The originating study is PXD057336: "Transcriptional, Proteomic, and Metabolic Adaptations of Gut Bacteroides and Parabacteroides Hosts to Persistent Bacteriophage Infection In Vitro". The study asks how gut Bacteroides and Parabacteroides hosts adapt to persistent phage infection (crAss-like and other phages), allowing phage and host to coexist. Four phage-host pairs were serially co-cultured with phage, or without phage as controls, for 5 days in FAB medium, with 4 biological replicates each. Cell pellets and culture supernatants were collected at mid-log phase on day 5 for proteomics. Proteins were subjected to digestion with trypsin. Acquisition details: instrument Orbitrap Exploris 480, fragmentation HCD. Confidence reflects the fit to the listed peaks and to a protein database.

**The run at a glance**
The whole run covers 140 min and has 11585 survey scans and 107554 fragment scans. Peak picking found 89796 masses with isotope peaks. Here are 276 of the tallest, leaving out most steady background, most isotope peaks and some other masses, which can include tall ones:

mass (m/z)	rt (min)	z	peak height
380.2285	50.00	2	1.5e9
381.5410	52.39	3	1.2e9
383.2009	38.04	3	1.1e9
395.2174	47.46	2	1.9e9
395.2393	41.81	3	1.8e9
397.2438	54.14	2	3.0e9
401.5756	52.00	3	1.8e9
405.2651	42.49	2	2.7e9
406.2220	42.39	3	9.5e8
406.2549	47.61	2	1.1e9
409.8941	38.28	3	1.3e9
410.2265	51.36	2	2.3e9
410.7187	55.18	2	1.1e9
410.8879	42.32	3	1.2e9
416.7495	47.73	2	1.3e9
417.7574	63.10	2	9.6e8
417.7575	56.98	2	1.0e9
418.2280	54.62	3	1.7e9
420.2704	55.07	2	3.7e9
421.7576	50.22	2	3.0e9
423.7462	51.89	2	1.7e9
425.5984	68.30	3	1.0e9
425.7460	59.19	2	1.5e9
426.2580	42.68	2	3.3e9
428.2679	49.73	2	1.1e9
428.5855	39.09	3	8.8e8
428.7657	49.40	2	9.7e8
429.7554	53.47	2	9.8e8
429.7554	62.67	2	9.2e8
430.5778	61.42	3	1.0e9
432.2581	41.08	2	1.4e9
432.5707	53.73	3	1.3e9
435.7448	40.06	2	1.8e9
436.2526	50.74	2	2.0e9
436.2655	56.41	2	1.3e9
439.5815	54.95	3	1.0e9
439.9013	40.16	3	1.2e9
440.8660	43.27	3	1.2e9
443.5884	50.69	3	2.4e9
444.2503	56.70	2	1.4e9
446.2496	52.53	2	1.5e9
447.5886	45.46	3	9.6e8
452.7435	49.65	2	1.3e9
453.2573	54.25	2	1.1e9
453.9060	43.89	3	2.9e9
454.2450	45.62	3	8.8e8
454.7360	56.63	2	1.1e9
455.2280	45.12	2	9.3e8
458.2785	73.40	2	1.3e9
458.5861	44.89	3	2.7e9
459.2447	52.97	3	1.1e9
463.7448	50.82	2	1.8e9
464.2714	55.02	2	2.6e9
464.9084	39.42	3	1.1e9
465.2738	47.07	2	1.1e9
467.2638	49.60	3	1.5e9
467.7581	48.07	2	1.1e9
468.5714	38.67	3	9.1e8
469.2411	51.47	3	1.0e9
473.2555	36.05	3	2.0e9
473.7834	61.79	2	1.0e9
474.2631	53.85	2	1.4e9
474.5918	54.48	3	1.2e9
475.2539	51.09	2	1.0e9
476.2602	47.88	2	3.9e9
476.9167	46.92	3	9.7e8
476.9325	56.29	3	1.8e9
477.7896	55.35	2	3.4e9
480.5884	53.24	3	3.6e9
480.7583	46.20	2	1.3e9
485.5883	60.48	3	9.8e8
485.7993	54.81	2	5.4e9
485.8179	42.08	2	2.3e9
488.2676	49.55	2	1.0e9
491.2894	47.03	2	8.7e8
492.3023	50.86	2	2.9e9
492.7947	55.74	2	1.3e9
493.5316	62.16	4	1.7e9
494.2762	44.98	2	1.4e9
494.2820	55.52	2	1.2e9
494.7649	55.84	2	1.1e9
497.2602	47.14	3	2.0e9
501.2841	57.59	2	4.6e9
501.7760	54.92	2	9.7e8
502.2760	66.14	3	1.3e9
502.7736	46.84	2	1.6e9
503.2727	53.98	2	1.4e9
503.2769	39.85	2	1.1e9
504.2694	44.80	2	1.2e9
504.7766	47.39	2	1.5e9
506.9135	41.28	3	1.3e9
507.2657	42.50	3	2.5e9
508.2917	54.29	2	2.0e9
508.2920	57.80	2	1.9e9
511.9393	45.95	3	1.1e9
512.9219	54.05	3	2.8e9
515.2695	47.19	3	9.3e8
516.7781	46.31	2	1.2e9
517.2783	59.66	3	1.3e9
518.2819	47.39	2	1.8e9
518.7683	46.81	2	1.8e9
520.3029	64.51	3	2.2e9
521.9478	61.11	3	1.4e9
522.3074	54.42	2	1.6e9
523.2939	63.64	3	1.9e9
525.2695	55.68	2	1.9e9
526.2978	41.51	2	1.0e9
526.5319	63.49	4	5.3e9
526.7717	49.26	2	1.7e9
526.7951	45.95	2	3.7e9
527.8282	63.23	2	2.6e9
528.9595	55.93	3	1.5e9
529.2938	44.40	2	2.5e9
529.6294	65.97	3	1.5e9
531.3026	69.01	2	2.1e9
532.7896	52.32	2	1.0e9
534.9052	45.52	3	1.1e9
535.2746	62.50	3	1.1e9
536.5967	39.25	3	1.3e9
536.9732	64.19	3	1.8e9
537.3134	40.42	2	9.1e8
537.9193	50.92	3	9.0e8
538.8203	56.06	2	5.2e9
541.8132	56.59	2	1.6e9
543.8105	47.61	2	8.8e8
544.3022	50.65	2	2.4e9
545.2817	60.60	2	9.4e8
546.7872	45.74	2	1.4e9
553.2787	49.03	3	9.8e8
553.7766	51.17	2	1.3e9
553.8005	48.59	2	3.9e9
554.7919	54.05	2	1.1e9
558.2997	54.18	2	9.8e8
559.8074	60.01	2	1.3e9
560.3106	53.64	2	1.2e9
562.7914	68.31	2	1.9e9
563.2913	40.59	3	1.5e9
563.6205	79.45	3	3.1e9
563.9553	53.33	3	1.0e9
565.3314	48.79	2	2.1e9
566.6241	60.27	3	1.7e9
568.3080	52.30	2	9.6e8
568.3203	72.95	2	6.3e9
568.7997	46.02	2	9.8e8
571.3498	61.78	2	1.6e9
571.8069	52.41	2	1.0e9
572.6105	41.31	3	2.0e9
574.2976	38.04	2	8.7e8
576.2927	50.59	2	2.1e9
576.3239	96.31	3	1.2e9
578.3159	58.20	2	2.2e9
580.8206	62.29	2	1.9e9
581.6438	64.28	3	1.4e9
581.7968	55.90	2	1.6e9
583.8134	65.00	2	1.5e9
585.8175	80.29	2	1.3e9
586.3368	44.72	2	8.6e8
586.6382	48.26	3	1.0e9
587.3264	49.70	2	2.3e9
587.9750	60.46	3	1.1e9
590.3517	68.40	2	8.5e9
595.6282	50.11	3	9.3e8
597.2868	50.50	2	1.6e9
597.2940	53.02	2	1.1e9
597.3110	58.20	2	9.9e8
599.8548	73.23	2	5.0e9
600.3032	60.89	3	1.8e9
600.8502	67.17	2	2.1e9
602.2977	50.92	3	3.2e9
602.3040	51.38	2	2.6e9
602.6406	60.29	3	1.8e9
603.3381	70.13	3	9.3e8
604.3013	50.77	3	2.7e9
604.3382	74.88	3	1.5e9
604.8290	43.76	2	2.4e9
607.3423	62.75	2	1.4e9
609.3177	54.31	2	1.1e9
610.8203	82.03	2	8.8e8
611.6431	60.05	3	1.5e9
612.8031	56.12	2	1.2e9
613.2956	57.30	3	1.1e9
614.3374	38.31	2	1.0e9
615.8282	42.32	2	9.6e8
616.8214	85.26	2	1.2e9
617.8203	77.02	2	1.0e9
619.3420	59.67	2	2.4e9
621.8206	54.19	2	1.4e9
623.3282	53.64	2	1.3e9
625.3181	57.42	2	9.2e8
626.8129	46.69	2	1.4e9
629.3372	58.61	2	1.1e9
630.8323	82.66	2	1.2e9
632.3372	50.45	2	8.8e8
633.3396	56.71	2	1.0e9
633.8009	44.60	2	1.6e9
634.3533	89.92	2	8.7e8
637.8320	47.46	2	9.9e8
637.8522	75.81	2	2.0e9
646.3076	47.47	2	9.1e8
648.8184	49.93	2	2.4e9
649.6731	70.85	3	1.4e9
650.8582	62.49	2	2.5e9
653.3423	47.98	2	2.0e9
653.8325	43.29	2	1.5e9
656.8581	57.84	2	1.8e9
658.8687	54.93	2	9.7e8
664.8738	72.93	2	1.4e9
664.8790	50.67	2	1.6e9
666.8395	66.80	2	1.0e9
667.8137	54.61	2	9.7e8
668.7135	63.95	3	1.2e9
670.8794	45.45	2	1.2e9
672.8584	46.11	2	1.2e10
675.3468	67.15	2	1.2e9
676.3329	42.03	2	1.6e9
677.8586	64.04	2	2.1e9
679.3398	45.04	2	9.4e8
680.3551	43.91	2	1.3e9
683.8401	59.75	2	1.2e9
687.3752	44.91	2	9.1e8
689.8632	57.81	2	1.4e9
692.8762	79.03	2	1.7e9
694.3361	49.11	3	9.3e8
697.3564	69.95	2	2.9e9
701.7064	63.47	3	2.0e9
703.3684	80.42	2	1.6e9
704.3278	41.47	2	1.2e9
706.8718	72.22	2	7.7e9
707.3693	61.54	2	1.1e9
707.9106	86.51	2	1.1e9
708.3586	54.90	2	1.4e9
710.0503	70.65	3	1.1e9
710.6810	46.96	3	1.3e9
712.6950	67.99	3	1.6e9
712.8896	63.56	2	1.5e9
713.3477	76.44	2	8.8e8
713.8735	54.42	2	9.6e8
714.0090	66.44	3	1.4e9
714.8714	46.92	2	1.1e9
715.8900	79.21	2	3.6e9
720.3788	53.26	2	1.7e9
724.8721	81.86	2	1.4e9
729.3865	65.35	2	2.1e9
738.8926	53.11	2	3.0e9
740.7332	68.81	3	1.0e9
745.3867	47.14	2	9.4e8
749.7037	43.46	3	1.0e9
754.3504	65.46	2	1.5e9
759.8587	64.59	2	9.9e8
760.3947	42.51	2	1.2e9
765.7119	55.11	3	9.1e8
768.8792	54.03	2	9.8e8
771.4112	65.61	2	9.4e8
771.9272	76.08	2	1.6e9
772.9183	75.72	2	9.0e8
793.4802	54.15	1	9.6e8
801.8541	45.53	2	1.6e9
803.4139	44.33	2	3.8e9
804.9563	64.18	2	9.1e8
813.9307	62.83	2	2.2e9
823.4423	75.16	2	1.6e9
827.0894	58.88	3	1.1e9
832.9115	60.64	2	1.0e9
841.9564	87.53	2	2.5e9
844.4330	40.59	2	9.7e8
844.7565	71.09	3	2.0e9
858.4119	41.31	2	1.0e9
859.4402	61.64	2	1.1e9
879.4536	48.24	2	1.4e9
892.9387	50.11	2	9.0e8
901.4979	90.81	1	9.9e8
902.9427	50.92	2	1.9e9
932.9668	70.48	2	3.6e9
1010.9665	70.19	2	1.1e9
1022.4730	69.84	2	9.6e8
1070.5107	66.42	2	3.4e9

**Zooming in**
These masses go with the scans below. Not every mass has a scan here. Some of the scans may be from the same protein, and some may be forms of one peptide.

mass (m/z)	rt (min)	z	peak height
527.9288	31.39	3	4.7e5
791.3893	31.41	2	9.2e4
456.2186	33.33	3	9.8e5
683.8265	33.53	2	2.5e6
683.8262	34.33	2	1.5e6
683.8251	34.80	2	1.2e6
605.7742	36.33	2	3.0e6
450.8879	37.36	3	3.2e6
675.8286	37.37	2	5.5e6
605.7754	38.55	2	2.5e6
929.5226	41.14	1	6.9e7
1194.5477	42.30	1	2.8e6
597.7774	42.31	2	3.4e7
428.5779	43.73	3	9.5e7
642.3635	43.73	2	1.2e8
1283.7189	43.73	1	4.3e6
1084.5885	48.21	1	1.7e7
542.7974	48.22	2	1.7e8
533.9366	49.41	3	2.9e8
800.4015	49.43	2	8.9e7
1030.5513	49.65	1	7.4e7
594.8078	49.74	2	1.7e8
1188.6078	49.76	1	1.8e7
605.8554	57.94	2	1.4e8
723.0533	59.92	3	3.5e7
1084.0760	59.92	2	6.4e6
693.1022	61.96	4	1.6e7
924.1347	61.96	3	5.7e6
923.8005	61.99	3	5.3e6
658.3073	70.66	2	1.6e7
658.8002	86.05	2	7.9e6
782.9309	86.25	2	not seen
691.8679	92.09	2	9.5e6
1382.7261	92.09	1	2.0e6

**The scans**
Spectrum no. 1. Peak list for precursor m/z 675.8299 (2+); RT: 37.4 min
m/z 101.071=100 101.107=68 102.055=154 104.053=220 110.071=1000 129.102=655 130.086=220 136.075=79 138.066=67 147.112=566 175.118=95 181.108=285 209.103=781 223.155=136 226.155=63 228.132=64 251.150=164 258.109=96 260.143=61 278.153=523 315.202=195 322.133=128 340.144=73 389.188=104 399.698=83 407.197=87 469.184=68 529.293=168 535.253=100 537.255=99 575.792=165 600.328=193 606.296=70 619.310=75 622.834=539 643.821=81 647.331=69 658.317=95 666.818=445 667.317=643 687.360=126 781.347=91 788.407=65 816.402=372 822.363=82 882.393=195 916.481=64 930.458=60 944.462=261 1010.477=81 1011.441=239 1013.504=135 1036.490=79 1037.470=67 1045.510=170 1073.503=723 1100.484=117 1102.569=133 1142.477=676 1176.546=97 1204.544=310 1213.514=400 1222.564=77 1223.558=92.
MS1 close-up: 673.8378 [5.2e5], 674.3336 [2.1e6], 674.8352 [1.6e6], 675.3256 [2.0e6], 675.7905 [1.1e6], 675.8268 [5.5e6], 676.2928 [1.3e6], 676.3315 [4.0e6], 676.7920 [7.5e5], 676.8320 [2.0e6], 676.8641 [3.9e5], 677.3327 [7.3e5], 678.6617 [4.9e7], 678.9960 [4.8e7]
Peak assignments: immonium Q (101.071); immonium K (101.107); immonium E (102.055); immonium M (104.053); y1-H2O (129.102); y1-NH3 (130.086); y1 (147.112); y2-H2O (260.143); y2 (278.153); y3-H2O (389.188); b8-H2O 2+ (399.698); y3 (407.197); b5 (529.293); y4 (535.253); b10 2+ (537.255); b6 (600.328); p-H2O 2+ (666.818); p-NH3 2+ (667.317); b7 (687.360); a8 (788.407); b8 (816.402); y7 (822.363); b9 (944.462); a10 (1045.510); b10 (1073.503); y11-H2O (1176.546); b11 (1204.544)
Interpretation: RAMAVASEQEMK
Match confidence: near certain, 99%
Source protein: Flotillin-like protein FloA (floA, Q89Z22, Bacteroides thetaiotaomicron)
Probable co-eluting peptide: HAMETSEEFNR [z=2] - y1 (175.118); b2 (209.103); b3 (340.144); b4 (469.184); y6 (781.347); y7 (882.393); y8 (1011.441); y9 (1142.477); y10 (1213.514)

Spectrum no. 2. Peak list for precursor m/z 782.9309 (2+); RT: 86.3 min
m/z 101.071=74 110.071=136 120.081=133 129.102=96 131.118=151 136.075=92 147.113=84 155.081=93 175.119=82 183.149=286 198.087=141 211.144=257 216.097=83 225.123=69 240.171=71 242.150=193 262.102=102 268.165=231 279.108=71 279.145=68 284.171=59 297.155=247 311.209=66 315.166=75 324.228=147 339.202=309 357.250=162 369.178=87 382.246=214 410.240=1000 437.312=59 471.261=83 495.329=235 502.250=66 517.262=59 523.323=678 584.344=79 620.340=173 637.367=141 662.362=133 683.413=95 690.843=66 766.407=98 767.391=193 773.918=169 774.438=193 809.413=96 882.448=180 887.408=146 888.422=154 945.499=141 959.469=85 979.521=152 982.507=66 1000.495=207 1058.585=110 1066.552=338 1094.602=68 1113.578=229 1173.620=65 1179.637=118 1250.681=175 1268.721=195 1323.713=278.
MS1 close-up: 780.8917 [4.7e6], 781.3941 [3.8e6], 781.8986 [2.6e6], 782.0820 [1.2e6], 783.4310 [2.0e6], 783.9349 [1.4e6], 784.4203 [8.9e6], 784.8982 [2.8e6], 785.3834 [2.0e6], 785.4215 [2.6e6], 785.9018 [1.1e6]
Peak assignments: immonium H (110.071); y1-H2O (129.102); immonium Y (136.075); y1 (147.113); y2 (284.171); b4 (471.261); b5 (584.344); b6 (683.413); y7-H2O (767.391); y8 (882.448); y10 (1094.602)
Interpretation: PPYIIVPGMIEAHK
Match confidence: likely, 80%
Also possible: something else - long shot, 20%
Source protein: Flotillin-like protein FloA (floA, Q89Z22, Bacteroides thetaiotaomicron), if the peptide is right

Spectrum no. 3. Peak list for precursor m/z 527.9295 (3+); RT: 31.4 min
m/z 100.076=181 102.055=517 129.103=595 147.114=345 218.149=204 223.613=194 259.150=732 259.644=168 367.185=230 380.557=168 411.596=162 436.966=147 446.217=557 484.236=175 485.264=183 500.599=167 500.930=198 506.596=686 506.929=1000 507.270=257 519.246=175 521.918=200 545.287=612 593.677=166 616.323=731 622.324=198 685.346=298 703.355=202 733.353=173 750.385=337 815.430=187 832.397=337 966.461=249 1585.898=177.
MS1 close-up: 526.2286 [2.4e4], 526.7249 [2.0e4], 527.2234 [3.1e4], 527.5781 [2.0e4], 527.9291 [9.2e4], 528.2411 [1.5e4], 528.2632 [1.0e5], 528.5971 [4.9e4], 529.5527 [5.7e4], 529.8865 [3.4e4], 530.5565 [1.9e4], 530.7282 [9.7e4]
Peak assignments: immonium E (102.055); y1-H2O (129.103); y1 (147.114); y2 (218.149); b4 2+ (223.613); y6-NH3 2+ (367.185); b4 (446.217); p-CH4SO 3+ (506.596); p-CH4SO 3+ isotope (506.929); y9 2+ (519.246); p-H2O 3+ (521.918); b5 (545.287); b6 (616.323); y5 (622.324); b7-H2O (685.346); b7 (703.355); y6-NH3 (733.353); y6 (750.385); y7-CH4SO (815.430); b8 (832.397); y8 (966.461)
Interpretation: RAM(+15.99)AVASEQEM(+15.99)KAK
Match confidence: near certain, 99%
Source protein: Flotillin-like protein FloA (floA, Q89Z22, Bacteroides thetaiotaomicron)

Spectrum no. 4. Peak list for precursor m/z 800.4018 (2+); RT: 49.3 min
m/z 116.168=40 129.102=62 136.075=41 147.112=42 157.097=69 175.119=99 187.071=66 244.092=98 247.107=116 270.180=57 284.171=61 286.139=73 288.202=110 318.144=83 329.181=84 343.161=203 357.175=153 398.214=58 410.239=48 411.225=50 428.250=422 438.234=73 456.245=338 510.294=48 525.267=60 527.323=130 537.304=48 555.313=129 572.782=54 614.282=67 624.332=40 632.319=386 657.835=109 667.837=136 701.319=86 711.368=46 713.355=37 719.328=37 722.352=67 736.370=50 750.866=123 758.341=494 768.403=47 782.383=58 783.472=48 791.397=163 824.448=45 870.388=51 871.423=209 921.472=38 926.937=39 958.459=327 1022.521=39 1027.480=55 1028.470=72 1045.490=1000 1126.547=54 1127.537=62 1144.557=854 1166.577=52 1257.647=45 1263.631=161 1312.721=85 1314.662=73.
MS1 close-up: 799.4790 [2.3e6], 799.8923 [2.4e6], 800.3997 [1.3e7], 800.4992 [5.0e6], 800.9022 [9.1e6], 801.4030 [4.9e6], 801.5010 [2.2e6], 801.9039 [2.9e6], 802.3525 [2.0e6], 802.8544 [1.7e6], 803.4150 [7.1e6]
Peak assignments: a2 (129.102); y1 (147.112); b2 (157.097); int. GE (187.071); int. EN (244.092); int. GIV (270.180); y2 (284.171); b3 (286.139); b4 (343.161); int. GEGI (357.175); y3 (398.214); a5 (428.250); b5-H2O (438.234); b5 (456.245); b6-H2O (537.304); b6 (555.313); y11 2+ (572.782); y5 (614.282); b7-H2O (624.332); y13 2+ (657.835); y6 (701.319); b8-H2O (711.368); y14-H2O 2+ (713.355); y14 2+ (722.352); y15 2+ (750.866); y7 (758.341); p-H2O 2+ (791.397); b9-H2O (824.448); y8 (871.423); y9 (958.459); y10-H2O (1027.480); y10-NH3 (1028.470); y10 (1045.490); y11-H2O (1126.547); y11-NH3 (1127.537); y11 (1144.557); y12 (1257.647); y13 (1314.662)
Interpretation: VGEGIVSSIGSSENHK
Match confidence: near certain, 99%
Source protein: Flotillin-like protein FloA (floA, Q89Z22, Bacteroides thetaiotaomicron)

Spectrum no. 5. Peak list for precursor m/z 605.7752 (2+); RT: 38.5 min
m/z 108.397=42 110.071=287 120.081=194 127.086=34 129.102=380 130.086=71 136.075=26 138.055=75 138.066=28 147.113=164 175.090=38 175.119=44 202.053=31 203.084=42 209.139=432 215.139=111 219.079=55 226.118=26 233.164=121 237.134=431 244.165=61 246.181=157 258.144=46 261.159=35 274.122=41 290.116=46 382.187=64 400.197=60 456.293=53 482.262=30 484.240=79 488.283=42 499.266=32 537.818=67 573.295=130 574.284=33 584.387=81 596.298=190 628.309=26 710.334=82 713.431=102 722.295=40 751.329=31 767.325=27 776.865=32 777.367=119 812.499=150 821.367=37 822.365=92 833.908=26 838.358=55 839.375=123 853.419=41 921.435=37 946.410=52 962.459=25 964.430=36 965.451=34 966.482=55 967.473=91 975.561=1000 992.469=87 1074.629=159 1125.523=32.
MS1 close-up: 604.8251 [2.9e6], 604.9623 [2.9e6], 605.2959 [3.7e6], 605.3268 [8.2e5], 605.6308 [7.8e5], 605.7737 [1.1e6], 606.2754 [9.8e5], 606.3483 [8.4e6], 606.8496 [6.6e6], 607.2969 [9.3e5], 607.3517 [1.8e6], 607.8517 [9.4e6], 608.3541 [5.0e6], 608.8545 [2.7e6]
Peak assignments: y1-H2O (129.102); y1-NH3 (130.086); y1 (147.113); b2 (219.079); b3-CH4SO (226.118); b3 (290.116); y6 (751.329); y7 (822.365); y8 (921.435); y9 (992.469)
Interpretation: AM(+15.99)AVASEQEMK
Match confidence: very likely, 90%
Source protein: Flotillin-like protein FloA (floA, Q89Z22, Bacteroides thetaiotaomicron)
Probable co-eluting peptide: HVYVEKPLAR [z=2] - y1 (175.119); b2 (237.134); b3 (400.197); y4 (456.293); b4 (499.266); y5 (584.387); b5 (628.309); y6 (713.431); y7 (812.499); y8 (975.561); y9 (1074.629)

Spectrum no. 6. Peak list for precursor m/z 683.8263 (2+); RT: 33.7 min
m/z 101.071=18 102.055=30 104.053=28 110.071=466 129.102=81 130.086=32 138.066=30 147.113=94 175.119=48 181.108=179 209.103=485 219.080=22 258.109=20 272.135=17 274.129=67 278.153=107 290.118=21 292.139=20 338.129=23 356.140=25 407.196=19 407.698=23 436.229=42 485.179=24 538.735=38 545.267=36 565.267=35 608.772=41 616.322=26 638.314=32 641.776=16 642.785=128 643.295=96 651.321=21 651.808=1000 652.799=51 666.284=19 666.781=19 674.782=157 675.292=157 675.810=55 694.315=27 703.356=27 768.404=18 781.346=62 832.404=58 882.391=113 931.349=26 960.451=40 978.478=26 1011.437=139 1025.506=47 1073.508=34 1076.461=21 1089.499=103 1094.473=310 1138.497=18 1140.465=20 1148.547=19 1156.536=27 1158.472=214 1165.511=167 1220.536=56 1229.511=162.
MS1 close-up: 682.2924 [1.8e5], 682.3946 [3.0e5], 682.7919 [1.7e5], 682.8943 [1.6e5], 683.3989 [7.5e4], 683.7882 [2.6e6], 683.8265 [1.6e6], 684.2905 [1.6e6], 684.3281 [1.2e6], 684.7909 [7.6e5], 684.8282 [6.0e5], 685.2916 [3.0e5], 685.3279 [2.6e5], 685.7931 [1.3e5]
Against scan 1, this peptide measures about 15.99 Da heavier. Recurring here: that scan's y1, y2 and y3. Moved by the same mass: that scan's b6 to 616.322, b7 to 703.356, b8 to 832.404, b9 to 960.451, b10 to 1089.499.
Peak assignments: immonium Q (101.071); immonium E (102.055); immonium M (104.053); y1-H2O (129.102); y1-NH3 (130.086); y1 (147.113); y2 (278.153); y3 (407.196); b8-H2O 2+ (407.698); b6 (616.322); b7 (703.356); b8-CH4SO (768.404); b8 (832.404); b9 (960.451); b10-CH4SO (1025.506); b10 (1089.499); b11-CH4SO (1156.536); b11 (1220.536)
Interpretation: RAM(+15.99)AVASEQEMK
Match confidence: very likely, 90%
Source protein: Flotillin-like protein FloA (floA, Q89Z22, Bacteroides thetaiotaomicron)
Probable co-eluting peptide: HAM(+15.99)ETSEEFNR [z=2] - y1 (175.119); b2 (209.103); b3 (356.140); y3 (436.229); b4 (485.179); y5 (694.315); y6 (781.346); y7 (882.391); b8 (931.349); y8 (1011.437); y9 (1158.472); y10 (1229.511)

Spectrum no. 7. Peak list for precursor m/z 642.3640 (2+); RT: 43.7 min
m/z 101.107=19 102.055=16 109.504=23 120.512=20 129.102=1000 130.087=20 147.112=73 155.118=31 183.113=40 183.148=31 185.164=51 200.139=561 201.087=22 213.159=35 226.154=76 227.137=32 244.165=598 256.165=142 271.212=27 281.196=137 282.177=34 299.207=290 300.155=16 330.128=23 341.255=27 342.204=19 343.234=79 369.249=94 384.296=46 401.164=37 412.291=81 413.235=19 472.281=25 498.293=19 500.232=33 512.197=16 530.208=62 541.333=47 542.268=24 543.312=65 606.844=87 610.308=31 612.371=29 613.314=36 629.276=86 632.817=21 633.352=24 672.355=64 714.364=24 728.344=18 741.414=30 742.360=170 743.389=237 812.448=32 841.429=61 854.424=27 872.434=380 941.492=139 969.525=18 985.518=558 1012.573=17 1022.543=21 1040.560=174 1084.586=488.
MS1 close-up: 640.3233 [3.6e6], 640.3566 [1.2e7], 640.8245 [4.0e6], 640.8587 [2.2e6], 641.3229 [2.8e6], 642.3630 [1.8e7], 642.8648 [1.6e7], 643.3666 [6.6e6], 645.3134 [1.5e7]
Peak assignments: immonium K (101.107); immonium E (102.055); y1-H2O (129.102); y1-NH3 (130.087); y1 (147.112); b2-NH3 (183.113); int. VI-CO (185.164); b2 (200.139); int. EA (201.087); int. VI (213.159); y2-H2O (226.154); y2-NH3 (227.137); y2 (244.165); a3 (271.212); b3-H2O (281.196); b3 (299.207); int. AEV (300.155); int. EAE (330.128); int. KVI (341.255); int. VIE (342.204); y3 (343.234); a4 (384.296); int. EAEA (401.164); b4 (412.291); int. VIEA (413.235); b5 (541.333); y5 (543.312); y11 2+ (606.844); b6 (612.371); p-H2O 2+ (633.352); y6 (672.355); b7 (741.414); y7 (743.389); b8 (812.448); y8-H2O (854.424); y8 (872.434); b9 (941.492); y9 (985.518); b10-H2O (1022.543); b10 (1040.560); y10 (1084.586)
Interpretation: AKVIEAEAEVPK
Match confidence: near certain, 99%
Source protein: Flotillin-like protein FloA (floA, Q89Z22, Bacteroides thetaiotaomicron)

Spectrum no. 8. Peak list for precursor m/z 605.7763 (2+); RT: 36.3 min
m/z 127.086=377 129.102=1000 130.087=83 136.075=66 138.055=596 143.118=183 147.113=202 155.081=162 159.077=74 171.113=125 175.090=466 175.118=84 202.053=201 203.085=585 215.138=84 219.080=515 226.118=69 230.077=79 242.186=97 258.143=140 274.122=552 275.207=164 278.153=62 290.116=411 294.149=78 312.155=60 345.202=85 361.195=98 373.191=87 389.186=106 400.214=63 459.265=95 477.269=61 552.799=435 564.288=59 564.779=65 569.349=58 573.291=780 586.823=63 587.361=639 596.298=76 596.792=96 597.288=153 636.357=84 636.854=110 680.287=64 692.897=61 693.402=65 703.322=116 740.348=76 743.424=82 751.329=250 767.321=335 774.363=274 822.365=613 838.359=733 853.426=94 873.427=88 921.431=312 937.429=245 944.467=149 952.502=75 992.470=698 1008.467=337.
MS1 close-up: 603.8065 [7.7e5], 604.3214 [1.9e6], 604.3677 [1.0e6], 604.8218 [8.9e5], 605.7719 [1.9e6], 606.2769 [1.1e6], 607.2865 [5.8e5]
Same precursor as scan 5, but 2 min earlier. The peaks in common include scan 5's b2, b3, y1, y6, y7, y8 and y9.
Peak assignments: y1-H2O (129.102); y1-NH3 (130.087); y1 (147.113); b2-CH4SO (155.081); b2 (219.080); b3-CH4SO (226.118); int. VAS (258.143); y2 (278.153); b3 (290.116); b4 (389.186); y6 (751.329); y7 (822.365); y8 (921.431); y9 (992.470)
Interpretation: AM(+15.99)AVASEQEMK
Match confidence: likely, 70%
Also possible: AMAVASEQEM(+15.99)K - long shot, 25%
Source protein: Flotillin-like protein FloA (floA, Q89Z22, Bacteroides thetaiotaomicron)

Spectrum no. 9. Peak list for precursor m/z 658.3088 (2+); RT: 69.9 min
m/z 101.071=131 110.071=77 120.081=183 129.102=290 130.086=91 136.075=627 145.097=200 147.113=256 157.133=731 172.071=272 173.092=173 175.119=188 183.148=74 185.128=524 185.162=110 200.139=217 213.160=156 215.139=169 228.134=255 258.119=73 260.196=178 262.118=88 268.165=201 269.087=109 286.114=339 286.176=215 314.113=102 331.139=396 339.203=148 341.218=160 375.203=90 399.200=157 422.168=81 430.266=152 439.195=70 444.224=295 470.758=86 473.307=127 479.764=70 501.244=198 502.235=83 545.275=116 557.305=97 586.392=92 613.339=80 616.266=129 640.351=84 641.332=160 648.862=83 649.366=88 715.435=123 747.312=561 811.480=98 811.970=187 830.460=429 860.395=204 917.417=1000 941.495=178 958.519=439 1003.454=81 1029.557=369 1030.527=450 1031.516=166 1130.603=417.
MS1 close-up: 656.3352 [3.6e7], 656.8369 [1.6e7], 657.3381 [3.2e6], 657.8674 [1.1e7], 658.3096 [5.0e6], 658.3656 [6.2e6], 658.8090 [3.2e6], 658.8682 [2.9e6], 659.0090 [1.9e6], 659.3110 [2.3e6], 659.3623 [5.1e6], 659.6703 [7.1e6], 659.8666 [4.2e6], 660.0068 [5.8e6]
Peak assignments: immonium Y (136.075); b2 (172.071); y1 (175.119); a3 (258.119); b3-NH3 (269.087); b3 (286.114); b4 (399.200); b5-NH3 (439.195); y3 (501.244); y4 (616.266); y5 (747.312); y6 (860.395); y7 (917.417)
Interpretation: NGNLGIMDYYR
Match confidence: near certain, 99%
Source protein: a variant or close relative of Flotillin-like protein FloA (floA, Q89Z22, Bacteroides thetaiotaomicron)
Probable co-eluting peptide: ALTAQDELNVLK [z=2] - y1 (147.113); b2 (185.128); y2 (260.196); b3 (286.176); y4 (473.307); y5 (586.392); y6 (715.435); y7 (830.460); y8 (958.519); y9 (1029.557); y10 (1130.603)

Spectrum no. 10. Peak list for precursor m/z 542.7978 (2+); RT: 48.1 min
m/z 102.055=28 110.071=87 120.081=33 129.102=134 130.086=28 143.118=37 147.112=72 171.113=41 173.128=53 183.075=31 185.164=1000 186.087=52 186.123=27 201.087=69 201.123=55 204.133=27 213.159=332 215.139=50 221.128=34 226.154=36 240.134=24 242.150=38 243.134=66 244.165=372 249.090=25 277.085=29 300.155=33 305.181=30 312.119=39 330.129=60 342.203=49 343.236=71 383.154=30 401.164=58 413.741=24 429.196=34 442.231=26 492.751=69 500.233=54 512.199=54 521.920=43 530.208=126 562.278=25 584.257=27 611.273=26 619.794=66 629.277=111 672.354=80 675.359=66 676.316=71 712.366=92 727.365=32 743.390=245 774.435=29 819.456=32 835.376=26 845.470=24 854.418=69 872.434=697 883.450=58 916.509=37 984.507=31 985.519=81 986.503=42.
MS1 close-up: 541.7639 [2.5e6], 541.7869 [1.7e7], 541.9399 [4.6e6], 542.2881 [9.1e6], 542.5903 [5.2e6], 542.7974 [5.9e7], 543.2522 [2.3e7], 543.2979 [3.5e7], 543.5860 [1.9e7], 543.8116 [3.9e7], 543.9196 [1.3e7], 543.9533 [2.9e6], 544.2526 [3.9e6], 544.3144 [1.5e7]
Relative to scan 7, the neutral mass is about 199.13 Da lighter. Shared peaks include that scan's y1, y2, y3, y6, y7, y8 and y9. Moved by the same mass: that scan's b4 to 213.159 (b2 here), b5 to 342.203 (b3 here).
Peak assignments: immonium E (102.055); y1-H2O (129.102); y1-NH3 (130.086); y1 (147.112); int. EA-H2O (183.075); a2 (185.164); int. EA (201.087); b2 (213.159); int. IE-CO (215.139); y2-H2O (226.154); int. IE (243.134); y2 (244.165); int. AEV (300.155); int. EAE-H2O (312.119); int. EAE (330.129); b3 (342.203); y3 (343.236); int. EAEA (401.164); int. EAEV (429.196); y6 (672.354); y7 (743.390); y8-H2O (854.418); y8 (872.434); y9 (985.519)
Interpretation: VIEAEAEVPK
Match confidence: near certain, 99%
Source protein: Flotillin-like protein FloA (floA, Q89Z22, Bacteroides thetaiotaomicron)

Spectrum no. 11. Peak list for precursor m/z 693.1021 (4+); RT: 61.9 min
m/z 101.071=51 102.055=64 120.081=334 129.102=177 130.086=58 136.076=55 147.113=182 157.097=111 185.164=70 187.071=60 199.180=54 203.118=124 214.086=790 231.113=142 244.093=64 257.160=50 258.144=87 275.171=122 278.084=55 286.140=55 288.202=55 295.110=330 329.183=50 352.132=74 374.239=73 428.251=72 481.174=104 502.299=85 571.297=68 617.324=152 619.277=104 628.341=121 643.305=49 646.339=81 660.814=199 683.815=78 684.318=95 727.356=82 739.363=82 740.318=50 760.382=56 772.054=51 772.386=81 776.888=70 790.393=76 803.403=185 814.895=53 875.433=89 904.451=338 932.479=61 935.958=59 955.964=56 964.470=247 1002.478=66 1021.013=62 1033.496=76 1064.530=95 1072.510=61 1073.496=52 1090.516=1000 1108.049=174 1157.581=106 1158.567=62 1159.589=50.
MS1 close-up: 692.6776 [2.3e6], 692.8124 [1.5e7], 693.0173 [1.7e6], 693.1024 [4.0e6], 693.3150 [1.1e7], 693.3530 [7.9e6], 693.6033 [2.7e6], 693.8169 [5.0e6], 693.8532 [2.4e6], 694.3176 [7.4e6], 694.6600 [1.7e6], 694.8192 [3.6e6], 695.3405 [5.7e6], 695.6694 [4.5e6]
Against scan 4, this peptide measures about 1169.59 Da heavier. The peaks in common include scan 4's b2, b3 and y1. Moved by the same mass, divided by the ion's charge: that scan's y11 2+ to 1157.581 (y22 2+ here).
Peak assignments: immonium E (102.055); a2 (129.102); y1-NH3 (130.086); y1 (147.113); b2 (157.097); int. GEG (244.093); a3 (258.144); b3 (286.140); y6 (646.339); y7 (760.382); y22 3+ (772.054); y22 3+ isotope (772.386); b18-H2O 2+ (875.433); b19-NH3 2+ (932.479); y17 2+ (935.958); y18-NH3 2+ (955.964); y18 2+ (964.470); y19 2+ (1021.013); y20 2+ (1064.530); y21 2+ (1108.049); y22 2+ (1157.581)
Interpretation: VGEGIVSSIGSSENHKSVLENPDSISK
Match confidence: very likely, 90%
Source protein: Flotillin-like protein FloA (floA, Q89Z22, Bacteroides thetaiotaomicron)
Probable co-eluting peptide: FM(+15.99)GETWDQVQK [z=2] - y2 (275.171); b2 (295.110); b3 (352.132); y3 (374.239); b4 (481.174); y4 (502.299); y5 (617.324); y6 (803.403); y7 (904.451); y8 (1033.496); y9 (1090.516)

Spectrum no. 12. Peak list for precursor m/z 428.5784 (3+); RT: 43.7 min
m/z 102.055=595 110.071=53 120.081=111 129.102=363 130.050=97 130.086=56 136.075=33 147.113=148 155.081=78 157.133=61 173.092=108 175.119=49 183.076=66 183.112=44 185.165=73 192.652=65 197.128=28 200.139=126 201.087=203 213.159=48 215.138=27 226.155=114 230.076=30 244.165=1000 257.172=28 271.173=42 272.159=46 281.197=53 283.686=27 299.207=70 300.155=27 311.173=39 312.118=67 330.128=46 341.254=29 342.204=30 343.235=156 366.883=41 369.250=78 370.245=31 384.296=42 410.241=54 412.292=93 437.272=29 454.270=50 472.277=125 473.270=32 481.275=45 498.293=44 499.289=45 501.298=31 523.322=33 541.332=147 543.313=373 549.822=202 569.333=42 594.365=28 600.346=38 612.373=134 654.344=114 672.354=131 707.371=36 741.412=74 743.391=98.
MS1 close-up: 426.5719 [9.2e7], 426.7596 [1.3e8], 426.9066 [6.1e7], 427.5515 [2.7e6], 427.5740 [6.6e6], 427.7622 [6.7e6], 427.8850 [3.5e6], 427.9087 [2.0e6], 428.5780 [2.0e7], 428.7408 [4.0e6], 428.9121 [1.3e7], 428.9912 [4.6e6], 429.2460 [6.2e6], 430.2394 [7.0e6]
The same neutral mass as scan 7, in a different charge state and at about the same time. Shared peaks include that scan's b6, b7, y1, y2, y3, y5, y6 and y7.
Peak assignments: immonium E (102.055); y1-H2O (129.102); y1-NH3 (130.086); y1 (147.113); int. EA-CO (173.092); int. EA-H2O (183.076); b2-NH3 (183.112); int. VI-CO (185.165); int. VP (197.128); b2 (200.139); int. EA (201.087); int. VI (213.159); y2-H2O (226.155); y2 (244.165); b5 2+ (271.173); y5 2+ (272.159); b3-H2O (281.197); b3 (299.207); int. AEV (300.155); int. EAE-H2O (312.118); int. EAE (330.128); int. KVI (341.254); int. VIE (342.204); y3 (343.235); a4 (384.296); b4 (412.292); y4 (472.277); b5-H2O (523.322); b5 (541.332); y5 (543.313); b6-H2O (594.365); b6 (612.373); y6-H2O (654.344); y6 (672.354); b7 (741.412); y7 (743.391)
Interpretation: AKVIEAEAEVPK
Match confidence: near certain, 99%
Source protein: Flotillin-like protein FloA (floA, Q89Z22, Bacteroides thetaiotaomicron)

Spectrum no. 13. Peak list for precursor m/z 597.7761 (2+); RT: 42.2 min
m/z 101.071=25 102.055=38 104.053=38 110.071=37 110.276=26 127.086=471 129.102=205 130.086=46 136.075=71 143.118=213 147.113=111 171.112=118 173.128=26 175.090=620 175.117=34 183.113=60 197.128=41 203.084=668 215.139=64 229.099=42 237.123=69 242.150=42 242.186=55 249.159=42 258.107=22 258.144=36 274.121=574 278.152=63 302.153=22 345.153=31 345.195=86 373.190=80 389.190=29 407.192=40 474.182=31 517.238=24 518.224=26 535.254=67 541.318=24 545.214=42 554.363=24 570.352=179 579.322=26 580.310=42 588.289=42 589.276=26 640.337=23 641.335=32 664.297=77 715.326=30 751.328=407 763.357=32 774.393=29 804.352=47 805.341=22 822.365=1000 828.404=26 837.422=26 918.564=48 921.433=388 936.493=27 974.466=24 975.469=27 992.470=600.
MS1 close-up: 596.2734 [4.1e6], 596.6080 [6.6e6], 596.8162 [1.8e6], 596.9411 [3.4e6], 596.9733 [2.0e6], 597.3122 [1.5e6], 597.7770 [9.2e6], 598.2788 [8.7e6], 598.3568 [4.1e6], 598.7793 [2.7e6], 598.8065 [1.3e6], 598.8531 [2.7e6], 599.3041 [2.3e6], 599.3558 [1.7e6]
Against scan 5, this peptide measures about 16.00 Da lighter. Recurring here: that scan's y1, y6, y7, y8 and y9. Shifted by that mass: scan 5's b2 to 203.084, b3 to 274.121.
Peak assignments: immonium Q (101.071); immonium E (102.055); immonium M (104.053); y1-H2O (129.102); y1-NH3 (130.086); int. AV-CO (143.118); y1 (147.113); int. AV (171.112); a2 (175.090); b2 (203.084); int. AVA (242.150); int. EQ (258.107); int. VAS (258.144); b3 (274.121); y2 (278.152); int. MAV (302.153); a4 (345.195); b4 (373.190); y3 (407.192); int. SEQE (474.182); y4-H2O (517.238); y4-NH3 (518.224); y4 (535.254); y5 (664.297); y6 (751.328); y7-H2O (804.352); y7-NH3 (805.341); y7 (822.365); y8 (921.433); y9-H2O (974.466); y9-H2O isotope (975.469); y9 (992.470)
Interpretation: AMAVASEQEMK
Match confidence: near certain, 99%
Source protein: Flotillin-like protein FloA (floA, Q89Z22, Bacteroides thetaiotaomicron)

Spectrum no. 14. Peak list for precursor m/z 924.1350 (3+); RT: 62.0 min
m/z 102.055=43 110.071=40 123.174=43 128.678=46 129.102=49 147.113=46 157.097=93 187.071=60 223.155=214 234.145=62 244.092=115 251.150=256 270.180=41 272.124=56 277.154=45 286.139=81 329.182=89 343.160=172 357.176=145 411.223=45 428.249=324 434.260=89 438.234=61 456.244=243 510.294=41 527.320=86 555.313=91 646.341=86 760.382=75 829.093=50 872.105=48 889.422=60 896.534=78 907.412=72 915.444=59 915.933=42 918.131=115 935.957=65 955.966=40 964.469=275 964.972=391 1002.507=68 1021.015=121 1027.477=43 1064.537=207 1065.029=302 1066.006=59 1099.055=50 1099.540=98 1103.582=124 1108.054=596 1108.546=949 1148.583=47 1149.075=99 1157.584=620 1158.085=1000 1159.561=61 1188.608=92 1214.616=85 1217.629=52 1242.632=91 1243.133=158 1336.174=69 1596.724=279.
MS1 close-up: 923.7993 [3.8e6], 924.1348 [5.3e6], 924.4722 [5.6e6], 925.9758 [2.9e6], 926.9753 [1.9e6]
Peak assignments: immonium E (102.055); immonium H (110.071); a2 (129.102); y1 (147.113); b2 (157.097); int. GE (187.071); y2 (234.145); int. EN (244.092); int. GIV (270.180); b3 (286.139); b4 (343.160); int. LEN (357.176); a5 (428.249); y4 (434.260); b5-H2O (438.234); b5 (456.244); a6 (527.320); b6 (555.313); y6 (646.341); y7 (760.382); y8 (889.422); p-NH3 3+ (918.131); y17 2+ (935.957); y18 2+ (964.469); y18 2+ isotope (964.972); y9 (1002.507); y19 2+ (1021.015); y20 2+ (1064.537); y21-NH3 2+ (1099.540); y22-NH3 2+ (1149.075); y22 2+ (1157.584); y22 2+ isotope (1158.085); b23-H2O 2+ (1159.561); y11 (1188.608); y24 2+ (1242.632); y24 2+ isotope (1243.133)
Interpretation: VGEGIVSSIGSSENHKSVLENPDSISK isolated at M+1
Match confidence: near certain, 99%
Source protein: Flotillin-like protein FloA (floA, Q89Z22, Bacteroides thetaiotaomicron)

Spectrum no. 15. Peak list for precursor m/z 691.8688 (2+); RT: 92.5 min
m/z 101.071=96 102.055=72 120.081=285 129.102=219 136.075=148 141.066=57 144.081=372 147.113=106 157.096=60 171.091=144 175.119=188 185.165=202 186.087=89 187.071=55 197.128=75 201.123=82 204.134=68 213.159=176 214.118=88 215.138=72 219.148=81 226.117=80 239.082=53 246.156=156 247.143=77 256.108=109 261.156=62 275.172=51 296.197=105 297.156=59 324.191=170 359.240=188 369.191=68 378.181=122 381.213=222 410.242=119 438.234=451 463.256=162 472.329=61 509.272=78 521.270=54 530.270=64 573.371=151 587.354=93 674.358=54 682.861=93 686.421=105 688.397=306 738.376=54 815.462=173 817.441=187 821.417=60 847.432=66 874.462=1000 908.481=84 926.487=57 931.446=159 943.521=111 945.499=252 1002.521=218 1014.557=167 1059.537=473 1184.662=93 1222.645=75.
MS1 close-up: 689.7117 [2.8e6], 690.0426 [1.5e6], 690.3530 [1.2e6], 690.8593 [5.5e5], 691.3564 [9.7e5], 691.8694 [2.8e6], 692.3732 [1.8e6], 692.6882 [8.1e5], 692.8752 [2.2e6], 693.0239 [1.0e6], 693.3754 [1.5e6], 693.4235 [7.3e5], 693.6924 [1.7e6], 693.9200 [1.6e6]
Peak assignments: immonium Q (101.071); immonium E (102.055); int. VG-CO (129.102); int. VG (157.096); y1 (175.119); int. LV-CO (185.165); int. GGA (186.087); int. GE (187.071); a2 (197.128); int. LV (213.159); int. VGG (214.118); int. TI (215.138); y2 (246.156); a3 (296.197); b3 (324.191); y3 (359.240); b4 (381.213); a5 (410.242); b5 (438.234); b6 (509.272); y11-H2O 2+ (521.270); y11 2+ (530.270); y5 (573.371); p-H2O 2+ (682.861); y6 (688.397); y7 (817.441); y8 (874.462); y9 (945.499); y10 (1002.521); y11 (1059.537)
Interpretation: (-17.03)-QLVGGAGEDTILAR
Match confidence: near certain, 99%
Source protein: Flotillin-like protein FloA (floA, Q89Z22, Bacteroides thetaiotaomicron)

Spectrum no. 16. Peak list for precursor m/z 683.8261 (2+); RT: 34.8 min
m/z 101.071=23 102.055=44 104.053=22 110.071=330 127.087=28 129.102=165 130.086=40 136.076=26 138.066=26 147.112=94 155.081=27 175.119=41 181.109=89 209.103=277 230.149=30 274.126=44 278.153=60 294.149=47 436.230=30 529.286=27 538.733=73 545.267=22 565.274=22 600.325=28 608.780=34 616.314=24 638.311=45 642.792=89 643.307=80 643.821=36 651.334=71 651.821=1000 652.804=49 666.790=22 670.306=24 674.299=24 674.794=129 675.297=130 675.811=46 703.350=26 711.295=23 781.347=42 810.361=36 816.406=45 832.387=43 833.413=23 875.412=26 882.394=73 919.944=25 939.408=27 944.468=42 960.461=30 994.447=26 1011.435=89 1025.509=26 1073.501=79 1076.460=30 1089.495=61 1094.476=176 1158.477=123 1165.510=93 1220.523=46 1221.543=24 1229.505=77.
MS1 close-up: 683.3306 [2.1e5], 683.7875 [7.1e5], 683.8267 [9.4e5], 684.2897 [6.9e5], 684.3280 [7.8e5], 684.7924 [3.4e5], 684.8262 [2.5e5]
Compared with scan 1, this peptide measures about 15.99 Da heavier. Recurring here: scan 1's b5, b6, b8, b9, b10 and y1. Shifted by that mass: that scan's b11 to 1220.523, y2 to 294.149.
Peak assignments: immonium Q (101.071); immonium E (102.055); immonium M (104.053); y1-H2O (129.102); y1-NH3 (130.086); y1 (147.112); y2-CH4SO (230.149); y2 (294.149); b5 (529.286); b6 (600.325); p-CH4SO 2+ (651.821); b8 (816.406); b9 (944.468); b10 (1073.501); b11 (1220.523)
Interpretation: RAMAVASEQEM(+15.99)K
Match confidence: toss-up, 60%
Also possible: RAM(+15.99)AVASEQEMK - long shot, 30%
Source protein: Flotillin-like protein FloA (floA, Q89Z22, Bacteroides thetaiotaomicron)
Probable co-eluting peptide: HAM(+15.99)ETSEEFNR [z=2] - y1 (175.119); b2 (209.103); y3 (436.230); y4 (565.274); y6 (781.347); y7 (882.394); y8 (1011.435); y9 (1158.477); y10 (1229.505)

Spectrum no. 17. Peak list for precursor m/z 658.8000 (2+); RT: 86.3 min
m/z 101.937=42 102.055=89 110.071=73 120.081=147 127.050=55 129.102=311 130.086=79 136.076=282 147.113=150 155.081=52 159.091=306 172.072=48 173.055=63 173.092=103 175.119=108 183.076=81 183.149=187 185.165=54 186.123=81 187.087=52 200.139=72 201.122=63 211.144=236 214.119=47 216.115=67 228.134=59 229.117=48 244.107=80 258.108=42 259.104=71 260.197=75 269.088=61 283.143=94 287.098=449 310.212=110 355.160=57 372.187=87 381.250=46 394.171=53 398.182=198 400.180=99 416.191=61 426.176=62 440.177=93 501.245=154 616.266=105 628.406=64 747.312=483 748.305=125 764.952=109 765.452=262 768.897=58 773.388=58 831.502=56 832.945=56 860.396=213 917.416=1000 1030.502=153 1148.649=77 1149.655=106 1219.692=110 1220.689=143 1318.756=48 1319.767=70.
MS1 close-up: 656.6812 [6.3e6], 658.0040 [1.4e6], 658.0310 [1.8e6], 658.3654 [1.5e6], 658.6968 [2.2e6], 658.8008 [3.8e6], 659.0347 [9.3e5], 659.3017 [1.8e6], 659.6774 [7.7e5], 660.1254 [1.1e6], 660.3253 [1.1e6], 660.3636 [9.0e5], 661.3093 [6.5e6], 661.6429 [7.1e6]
Compared with scan 9, the neutral mass is about 0.98 Da heavier. Recurring here: scan 9's y1, y3, y4, y5, y6 and y7. Moved by the same mass: scan 9's b2 to 173.055, b3 to 287.098, b4 to 400.180.
Peak assignments: immonium Y (136.076); int. GN (172.072); b2 (173.055); y1 (175.119); int. NL-CO (200.139); int. NL (228.134); a3 (259.104); b3-H2O (269.088); b3 (287.098); a4 (372.187); b4 (400.180); b5-NH3 (440.177); y3 (501.245); y4 (616.266); y5 (747.312); y6 (860.396); y7 (917.416); y8 (1030.502)
Interpretation: N(+0.98)GNLGIMDYYR
Match confidence: likely, 80%
Also possible: NGN(+0.98)LGIMDYYR - long shot, 15%
Source protein: a variant or close relative of Flotillin-like protein FloA (floA, Q89Z22, Bacteroides thetaiotaomicron)

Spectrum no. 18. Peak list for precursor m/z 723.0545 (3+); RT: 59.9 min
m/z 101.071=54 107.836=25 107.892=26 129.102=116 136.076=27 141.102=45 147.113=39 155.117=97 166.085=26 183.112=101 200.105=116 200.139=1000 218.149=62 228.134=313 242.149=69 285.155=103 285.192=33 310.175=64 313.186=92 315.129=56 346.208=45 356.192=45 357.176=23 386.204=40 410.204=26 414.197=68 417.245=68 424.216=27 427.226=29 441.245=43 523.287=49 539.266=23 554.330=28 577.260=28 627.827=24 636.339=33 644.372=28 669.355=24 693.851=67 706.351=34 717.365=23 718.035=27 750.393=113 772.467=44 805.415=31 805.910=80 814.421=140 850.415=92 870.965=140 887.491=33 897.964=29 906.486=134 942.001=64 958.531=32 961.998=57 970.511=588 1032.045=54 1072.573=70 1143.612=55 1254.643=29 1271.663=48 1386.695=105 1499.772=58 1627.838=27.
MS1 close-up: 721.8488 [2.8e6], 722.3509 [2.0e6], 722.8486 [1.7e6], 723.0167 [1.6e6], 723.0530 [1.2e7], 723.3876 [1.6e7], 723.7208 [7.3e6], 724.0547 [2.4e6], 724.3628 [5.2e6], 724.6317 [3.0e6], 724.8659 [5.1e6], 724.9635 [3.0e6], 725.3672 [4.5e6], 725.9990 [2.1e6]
Peak assignments: immonium Q (101.071); y1-H2O (129.102); y1 (147.113); int. QA (200.105); a2 (200.139); y2 (218.149); b2 (228.134); int. LQ (242.149); b3 (285.155); int. ALQ (313.186); int. DQA (315.129); y3 (346.208); b4 (356.192); int. QID (357.176); b5-NH3 (410.204); y4 (417.245); b5 (427.226); b6-NH3 (523.287); y12-NH3 2+ (627.827); y12 2+ (636.339); y6 (644.372); y13 2+ (693.851); y14 2+ (750.393); y7 (772.467); y15-H2O 2+ (805.415); y15-NH3 2+ (805.910); y15 2+ (814.421); y16 2+ (870.965); y8 (887.491); y17-NH3 2+ (897.964); y17 2+ (906.486); y18 2+ (942.001); y9 (958.531); y19-NH3 2+ (961.998); y19 2+ (970.511); y10 (1072.573); y11 (1143.612); y12-NH3 (1254.643); y12 (1271.663); y13 (1386.695); y14 (1499.772); y15 (1627.838)
Interpretation: NIGAALQIDQANADKNIAQAK
Match confidence: near certain, 99%
Source protein: Flotillin-like protein FloA (floA, Q89Z22, Bacteroides thetaiotaomicron)

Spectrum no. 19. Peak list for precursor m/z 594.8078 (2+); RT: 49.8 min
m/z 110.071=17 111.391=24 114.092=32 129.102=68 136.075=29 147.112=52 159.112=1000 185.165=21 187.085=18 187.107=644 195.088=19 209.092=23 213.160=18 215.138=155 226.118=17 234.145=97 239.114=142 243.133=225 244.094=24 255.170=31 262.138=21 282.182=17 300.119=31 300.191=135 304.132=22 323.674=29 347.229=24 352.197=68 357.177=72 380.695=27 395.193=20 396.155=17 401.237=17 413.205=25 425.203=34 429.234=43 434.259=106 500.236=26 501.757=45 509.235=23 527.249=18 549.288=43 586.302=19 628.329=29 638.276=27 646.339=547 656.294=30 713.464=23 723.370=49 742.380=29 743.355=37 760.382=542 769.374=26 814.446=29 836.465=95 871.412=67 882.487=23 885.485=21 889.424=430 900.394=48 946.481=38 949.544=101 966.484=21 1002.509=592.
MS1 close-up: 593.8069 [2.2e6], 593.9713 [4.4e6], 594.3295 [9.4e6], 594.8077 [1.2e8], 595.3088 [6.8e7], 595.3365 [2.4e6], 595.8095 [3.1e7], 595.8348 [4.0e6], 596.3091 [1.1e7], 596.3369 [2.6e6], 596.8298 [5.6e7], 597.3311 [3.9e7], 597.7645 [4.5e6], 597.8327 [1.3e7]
Relative to scan 11, the neutral mass is about 1580.78 Da lighter. Shared peaks include scan 11's y1, y6 and y7.
Peak assignments: y1-H2O (129.102); y1 (147.112); a2 (159.112); int. VL-CO (185.165); b2 (187.107); int. VL (213.160); int. LE-CO (215.138); y2 (234.145); int. LE (243.133); int. EN (244.094); b3-H2O (282.182); int. PDS (300.119); b3 (300.191); y6 2+ (323.674); y3 (347.229); int. LEN (357.177); y7 2+ (380.695); a4 (401.237); int. PDSI (413.205); b4 (429.234); y4 (434.259); int. PDSIS (500.236); y9 2+ (501.757); y5 (549.288); y6-H2O (628.329); y6 (646.339); y7-NH3 (743.355); y7 (760.382); y8-H2O (871.412); y8 (889.424); y9 (1002.509)
Interpretation: SVLENPDSISK
Match confidence: near certain, 99%
Source protein: Flotillin-like protein FloA (floA, Q89Z22, Bacteroides thetaiotaomicron)

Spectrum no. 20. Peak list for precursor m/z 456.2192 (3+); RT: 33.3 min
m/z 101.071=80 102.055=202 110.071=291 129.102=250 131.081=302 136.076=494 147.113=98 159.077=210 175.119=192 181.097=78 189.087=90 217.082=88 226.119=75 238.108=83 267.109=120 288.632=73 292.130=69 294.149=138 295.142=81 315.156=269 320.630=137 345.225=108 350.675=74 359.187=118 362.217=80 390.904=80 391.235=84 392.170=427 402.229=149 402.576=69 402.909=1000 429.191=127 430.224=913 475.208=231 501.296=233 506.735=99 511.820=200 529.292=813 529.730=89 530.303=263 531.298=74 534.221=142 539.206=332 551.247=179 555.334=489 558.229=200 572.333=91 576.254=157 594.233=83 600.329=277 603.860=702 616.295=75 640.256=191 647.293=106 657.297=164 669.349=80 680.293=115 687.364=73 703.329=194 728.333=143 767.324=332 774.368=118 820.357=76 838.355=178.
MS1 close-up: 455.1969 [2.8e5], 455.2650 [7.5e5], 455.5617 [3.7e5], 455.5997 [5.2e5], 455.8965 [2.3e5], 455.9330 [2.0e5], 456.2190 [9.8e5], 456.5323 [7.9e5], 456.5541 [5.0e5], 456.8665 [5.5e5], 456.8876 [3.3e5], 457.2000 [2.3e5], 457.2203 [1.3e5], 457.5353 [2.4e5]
Compared with scan 1, this peptide measures about 15.99 Da heavier. The peaks in common include that scan's b5, b6, b7 and y1. Moved by the same mass: that scan's y2 to 294.149, y4 to 551.247, y7 to 838.355.
Peak assignments: immonium Q (101.071); immonium E (102.055); y1-H2O (129.102); y1 (147.113); y2 (294.149); b3 (359.187); a4 (402.229); b4 (430.224); a5 (501.296); b5 (529.292); y4-NH3 (534.221); y4 (551.247); a6 (572.333); b6 (600.329); y5-CH4SO (616.295); b7-H2O (669.349); y5 (680.293); b7 (687.364); y6-CH4SO (703.329); y6 (767.324); y7-CH4SO (774.368); y7-H2O (820.357); y7 (838.355)
Interpretation: RAMAVASEQEM(+15.99)K
Match confidence: near certain, 99%
Source protein: Flotillin-like protein FloA (floA, Q89Z22, Bacteroides thetaiotaomicron)
Probable co-eluting peptide: YQHEVATM(+15.99)GC(+57.02)R [z=3] - y1 (175.119); b2 (292.130); y3 (392.170); b3 (429.191); y4 (539.206); b4 (558.229); y5 (640.256); b5 (657.297); b6 (728.333)

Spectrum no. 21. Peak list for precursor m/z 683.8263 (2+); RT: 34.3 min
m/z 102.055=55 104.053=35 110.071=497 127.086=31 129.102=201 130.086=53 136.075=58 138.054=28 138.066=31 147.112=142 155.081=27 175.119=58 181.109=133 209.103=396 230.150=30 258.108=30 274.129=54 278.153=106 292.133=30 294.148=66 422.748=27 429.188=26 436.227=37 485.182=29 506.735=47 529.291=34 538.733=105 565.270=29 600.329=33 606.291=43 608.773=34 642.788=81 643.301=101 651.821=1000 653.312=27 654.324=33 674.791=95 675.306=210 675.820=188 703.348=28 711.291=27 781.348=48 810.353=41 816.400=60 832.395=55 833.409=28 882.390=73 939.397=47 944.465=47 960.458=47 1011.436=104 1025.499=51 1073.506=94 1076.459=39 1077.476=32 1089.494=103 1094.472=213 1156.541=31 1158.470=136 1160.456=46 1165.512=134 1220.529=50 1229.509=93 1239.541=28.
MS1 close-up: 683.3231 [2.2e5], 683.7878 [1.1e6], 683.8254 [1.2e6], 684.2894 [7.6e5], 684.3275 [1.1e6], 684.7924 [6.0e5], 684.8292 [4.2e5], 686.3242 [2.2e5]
The same neutral mass as scan 20, at another charge. Recurring here: scan 20's b5, b6, y1 and y2.
Peak assignments: immonium E (102.055); immonium M (104.053); y1-H2O (129.102); y1-NH3 (130.086); y1 (147.112); y2-CH4SO (230.150); y2 (294.148); b5 (529.291); b6 (600.329); p-NH3 2+ (675.306); b8 (816.400); b9 (944.465); b10 (1073.506); b11-CH4SO (1156.541); b11 (1220.529)
Interpretation: RAMAVASEQEM(+15.99)K
Match confidence: likely, 70%
Also possible: RAM(+15.99)AVASEQEMK - long shot, 20%
Source protein: Flotillin-like protein FloA (floA, Q89Z22, Bacteroides thetaiotaomicron)
Probable co-eluting peptide: HAM(+15.99)ETSEEFNR [z=2] - y1 (175.119); b2 (209.103); y3 (436.227); b4 (485.182); y4 (565.270); y6 (781.348); y7 (882.390); y8 (1011.436); y9 (1158.470); y10 (1229.509)

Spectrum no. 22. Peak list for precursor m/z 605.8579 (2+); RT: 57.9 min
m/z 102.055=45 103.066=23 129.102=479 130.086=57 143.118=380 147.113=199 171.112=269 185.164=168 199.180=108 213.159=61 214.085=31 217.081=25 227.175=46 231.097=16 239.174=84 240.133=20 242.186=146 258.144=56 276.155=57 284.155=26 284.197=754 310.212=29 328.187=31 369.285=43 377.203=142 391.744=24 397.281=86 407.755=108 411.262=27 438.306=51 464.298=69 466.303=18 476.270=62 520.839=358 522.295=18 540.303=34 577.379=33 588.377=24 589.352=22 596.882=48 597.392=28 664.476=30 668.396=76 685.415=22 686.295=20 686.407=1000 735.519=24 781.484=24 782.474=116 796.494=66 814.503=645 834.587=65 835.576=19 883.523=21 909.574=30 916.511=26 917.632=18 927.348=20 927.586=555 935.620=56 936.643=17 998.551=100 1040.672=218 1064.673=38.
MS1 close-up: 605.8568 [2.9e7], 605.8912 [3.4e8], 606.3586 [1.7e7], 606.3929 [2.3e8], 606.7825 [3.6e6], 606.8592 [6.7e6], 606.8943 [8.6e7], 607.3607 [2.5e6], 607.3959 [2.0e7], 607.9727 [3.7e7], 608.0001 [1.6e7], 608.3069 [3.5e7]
Peak assignments: y1-H2O (129.102); y1-NH3 (130.086); y1 (147.113); a2 (185.164); b2 (213.159); b3 (328.187); y8 2+ (391.744); y6 (588.377); y7-NH3 (668.396); y7 (685.415); y8 (782.474); y9 (883.523); y10 (998.551)
Interpretation: VIDTPPVTAVAK
Match confidence: very likely, 90%
Source protein: Flotillin-like protein FloA (floA, Q89Z22, Bacteroides thetaiotaomicron)
Probable co-eluting peptide: GIIIKPLVTEK [z=2] - b2 (171.112); y2 (276.155); b3 (284.197); y3 (377.203); b4 (397.281); y4 (476.270); y5 (589.352); y6 (686.407); y7 (814.503); y8 (927.586); y9 (1040.672); b10 (1064.673)

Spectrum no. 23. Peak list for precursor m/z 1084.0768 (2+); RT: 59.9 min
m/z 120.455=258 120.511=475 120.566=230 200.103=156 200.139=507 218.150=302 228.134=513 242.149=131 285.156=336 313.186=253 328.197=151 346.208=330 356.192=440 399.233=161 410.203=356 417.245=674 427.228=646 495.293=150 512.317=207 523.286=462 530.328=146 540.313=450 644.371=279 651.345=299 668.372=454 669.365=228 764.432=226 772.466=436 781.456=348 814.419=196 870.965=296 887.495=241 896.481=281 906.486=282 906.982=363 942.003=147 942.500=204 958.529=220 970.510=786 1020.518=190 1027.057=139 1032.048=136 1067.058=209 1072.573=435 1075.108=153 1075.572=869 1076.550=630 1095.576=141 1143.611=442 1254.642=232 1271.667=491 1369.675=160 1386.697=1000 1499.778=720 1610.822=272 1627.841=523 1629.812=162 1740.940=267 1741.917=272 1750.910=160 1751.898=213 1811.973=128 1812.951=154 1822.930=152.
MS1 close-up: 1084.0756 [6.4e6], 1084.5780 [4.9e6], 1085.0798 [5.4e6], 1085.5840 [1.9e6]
The same neutral mass as scan 18, in a different charge state and at about the same time. Recurring here: scan 18's y13, y14, y15, y15 2+, y16 2+, y17 2+, y18 2+ and y19 2+.
Peak assignments: int. QA (200.103); a2 (200.139); y2 (218.150); b2 (228.134); int. LQ (242.149); b3 (285.156); int. ALQ (313.186); y3-H2O (328.197); y3 (346.208); b4 (356.192); y4-H2O (399.233); b5-NH3 (410.203); y4 (417.245); b5 (427.228); a6 (512.317); b6-NH3 (523.286); y5 (530.328); b6 (540.313); y6 (644.371); b7-NH3 (651.345); b7 (668.372); b8-NH3 (764.432); y7 (772.466); b8 (781.456); y15 2+ (814.419); y16 2+ (870.965); y8 (887.495); b9 (896.481); y17 2+ (906.486); y17 2+ isotope (906.982); y18 2+ (942.003); y18 2+ isotope (942.500); y9 (958.529); y19 2+ (970.510); y20 2+ (1027.057); y10 (1072.573); b11 (1095.576); y11 (1143.611); y12-NH3 (1254.642); y12 (1271.667); y13-NH3 (1369.675); y13 (1386.697); y14 (1499.778); y15-NH3 (1610.822); y15 (1627.841); b17 (1750.910); y17 (1811.973)
Interpretation: NIGAALQIDQANADKNIAQAK
Match confidence: near certain, 99%
Source protein: Flotillin-like protein FloA (floA, Q89Z22, Bacteroides thetaiotaomicron)

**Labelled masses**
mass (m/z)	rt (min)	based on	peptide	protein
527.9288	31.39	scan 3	RAM(+15.99)AVASEQEM(+15.99)KAK	floA
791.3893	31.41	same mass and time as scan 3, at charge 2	RAM(+15.99)AVASEQEM(+15.99)KAK	floA
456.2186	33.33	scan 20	RAMAVASEQEM(+15.99)K	floA
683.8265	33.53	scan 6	RAM(+15.99)AVASEQEMK	floA
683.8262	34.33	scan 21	RAMAVASEQEM(+15.99)K (site uncertain)	floA
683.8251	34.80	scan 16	RAMAVASEQEM(+15.99)K (site uncertain)	floA
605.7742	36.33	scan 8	AM(+15.99)AVASEQEMK (site uncertain)	floA
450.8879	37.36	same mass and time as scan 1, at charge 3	RAMAVASEQEMK	floA
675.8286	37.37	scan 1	RAMAVASEQEMK	floA
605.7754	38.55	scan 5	AM(+15.99)AVASEQEMK	floA
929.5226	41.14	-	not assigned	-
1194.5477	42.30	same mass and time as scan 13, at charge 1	AMAVASEQEMK	floA
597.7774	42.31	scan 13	AMAVASEQEMK	floA
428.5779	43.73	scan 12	AKVIEAEAEVPK	floA
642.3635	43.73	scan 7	AKVIEAEAEVPK	floA
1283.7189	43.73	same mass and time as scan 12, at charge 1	AKVIEAEAEVPK	floA
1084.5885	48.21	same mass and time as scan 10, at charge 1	VIEAEAEVPK	floA
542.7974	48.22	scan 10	VIEAEAEVPK	floA
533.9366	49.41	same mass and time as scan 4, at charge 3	VGEGIVSSIGSSENHK	floA
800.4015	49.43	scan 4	VGEGIVSSIGSSENHK	floA
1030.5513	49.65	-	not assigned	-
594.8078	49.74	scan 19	SVLENPDSISK	floA
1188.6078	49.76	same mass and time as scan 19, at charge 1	SVLENPDSISK	floA
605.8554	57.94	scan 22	VIDTPPVTAVAK	floA
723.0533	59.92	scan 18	NIGAALQIDQANADKNIAQAK	floA
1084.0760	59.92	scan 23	NIGAALQIDQANADKNIAQAK	floA
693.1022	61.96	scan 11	VGEGIVSSIGSSENHKSVLENPDSISK	floA
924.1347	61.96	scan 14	VGEGIVSSIGSSENHKSVLENPDSISK isolated at M+1	floA
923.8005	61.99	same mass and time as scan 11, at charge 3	VGEGIVSSIGSSENHKSVLENPDSISK	floA
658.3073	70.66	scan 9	NGNLGIMDYYR	a variant or close relative of floA
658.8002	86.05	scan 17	N(+0.98)GNLGIMDYYR (site uncertain)	a variant or close relative of floA
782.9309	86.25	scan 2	PPYIIVPGMIEAHK (uncertain)	floA, if the peptide is right
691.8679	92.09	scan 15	(-17.03)-QLVGGAGEDTILAR	floA
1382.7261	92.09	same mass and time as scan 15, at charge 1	(-17.03)-QLVGGAGEDTILAR	floA

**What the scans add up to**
- Scans 1, 3, 4, 5, 6, 7, 8, 9, 10, 11, 12, 13, 14, 15, 16, 17, 18, 19, 20, 21, 22 and 23: 12 peptides of Flotillin-like protein FloA (floA, Q89Z22, Bacteroides thetaiotaomicron) or of its close relatives. Scan 2 may belong here too.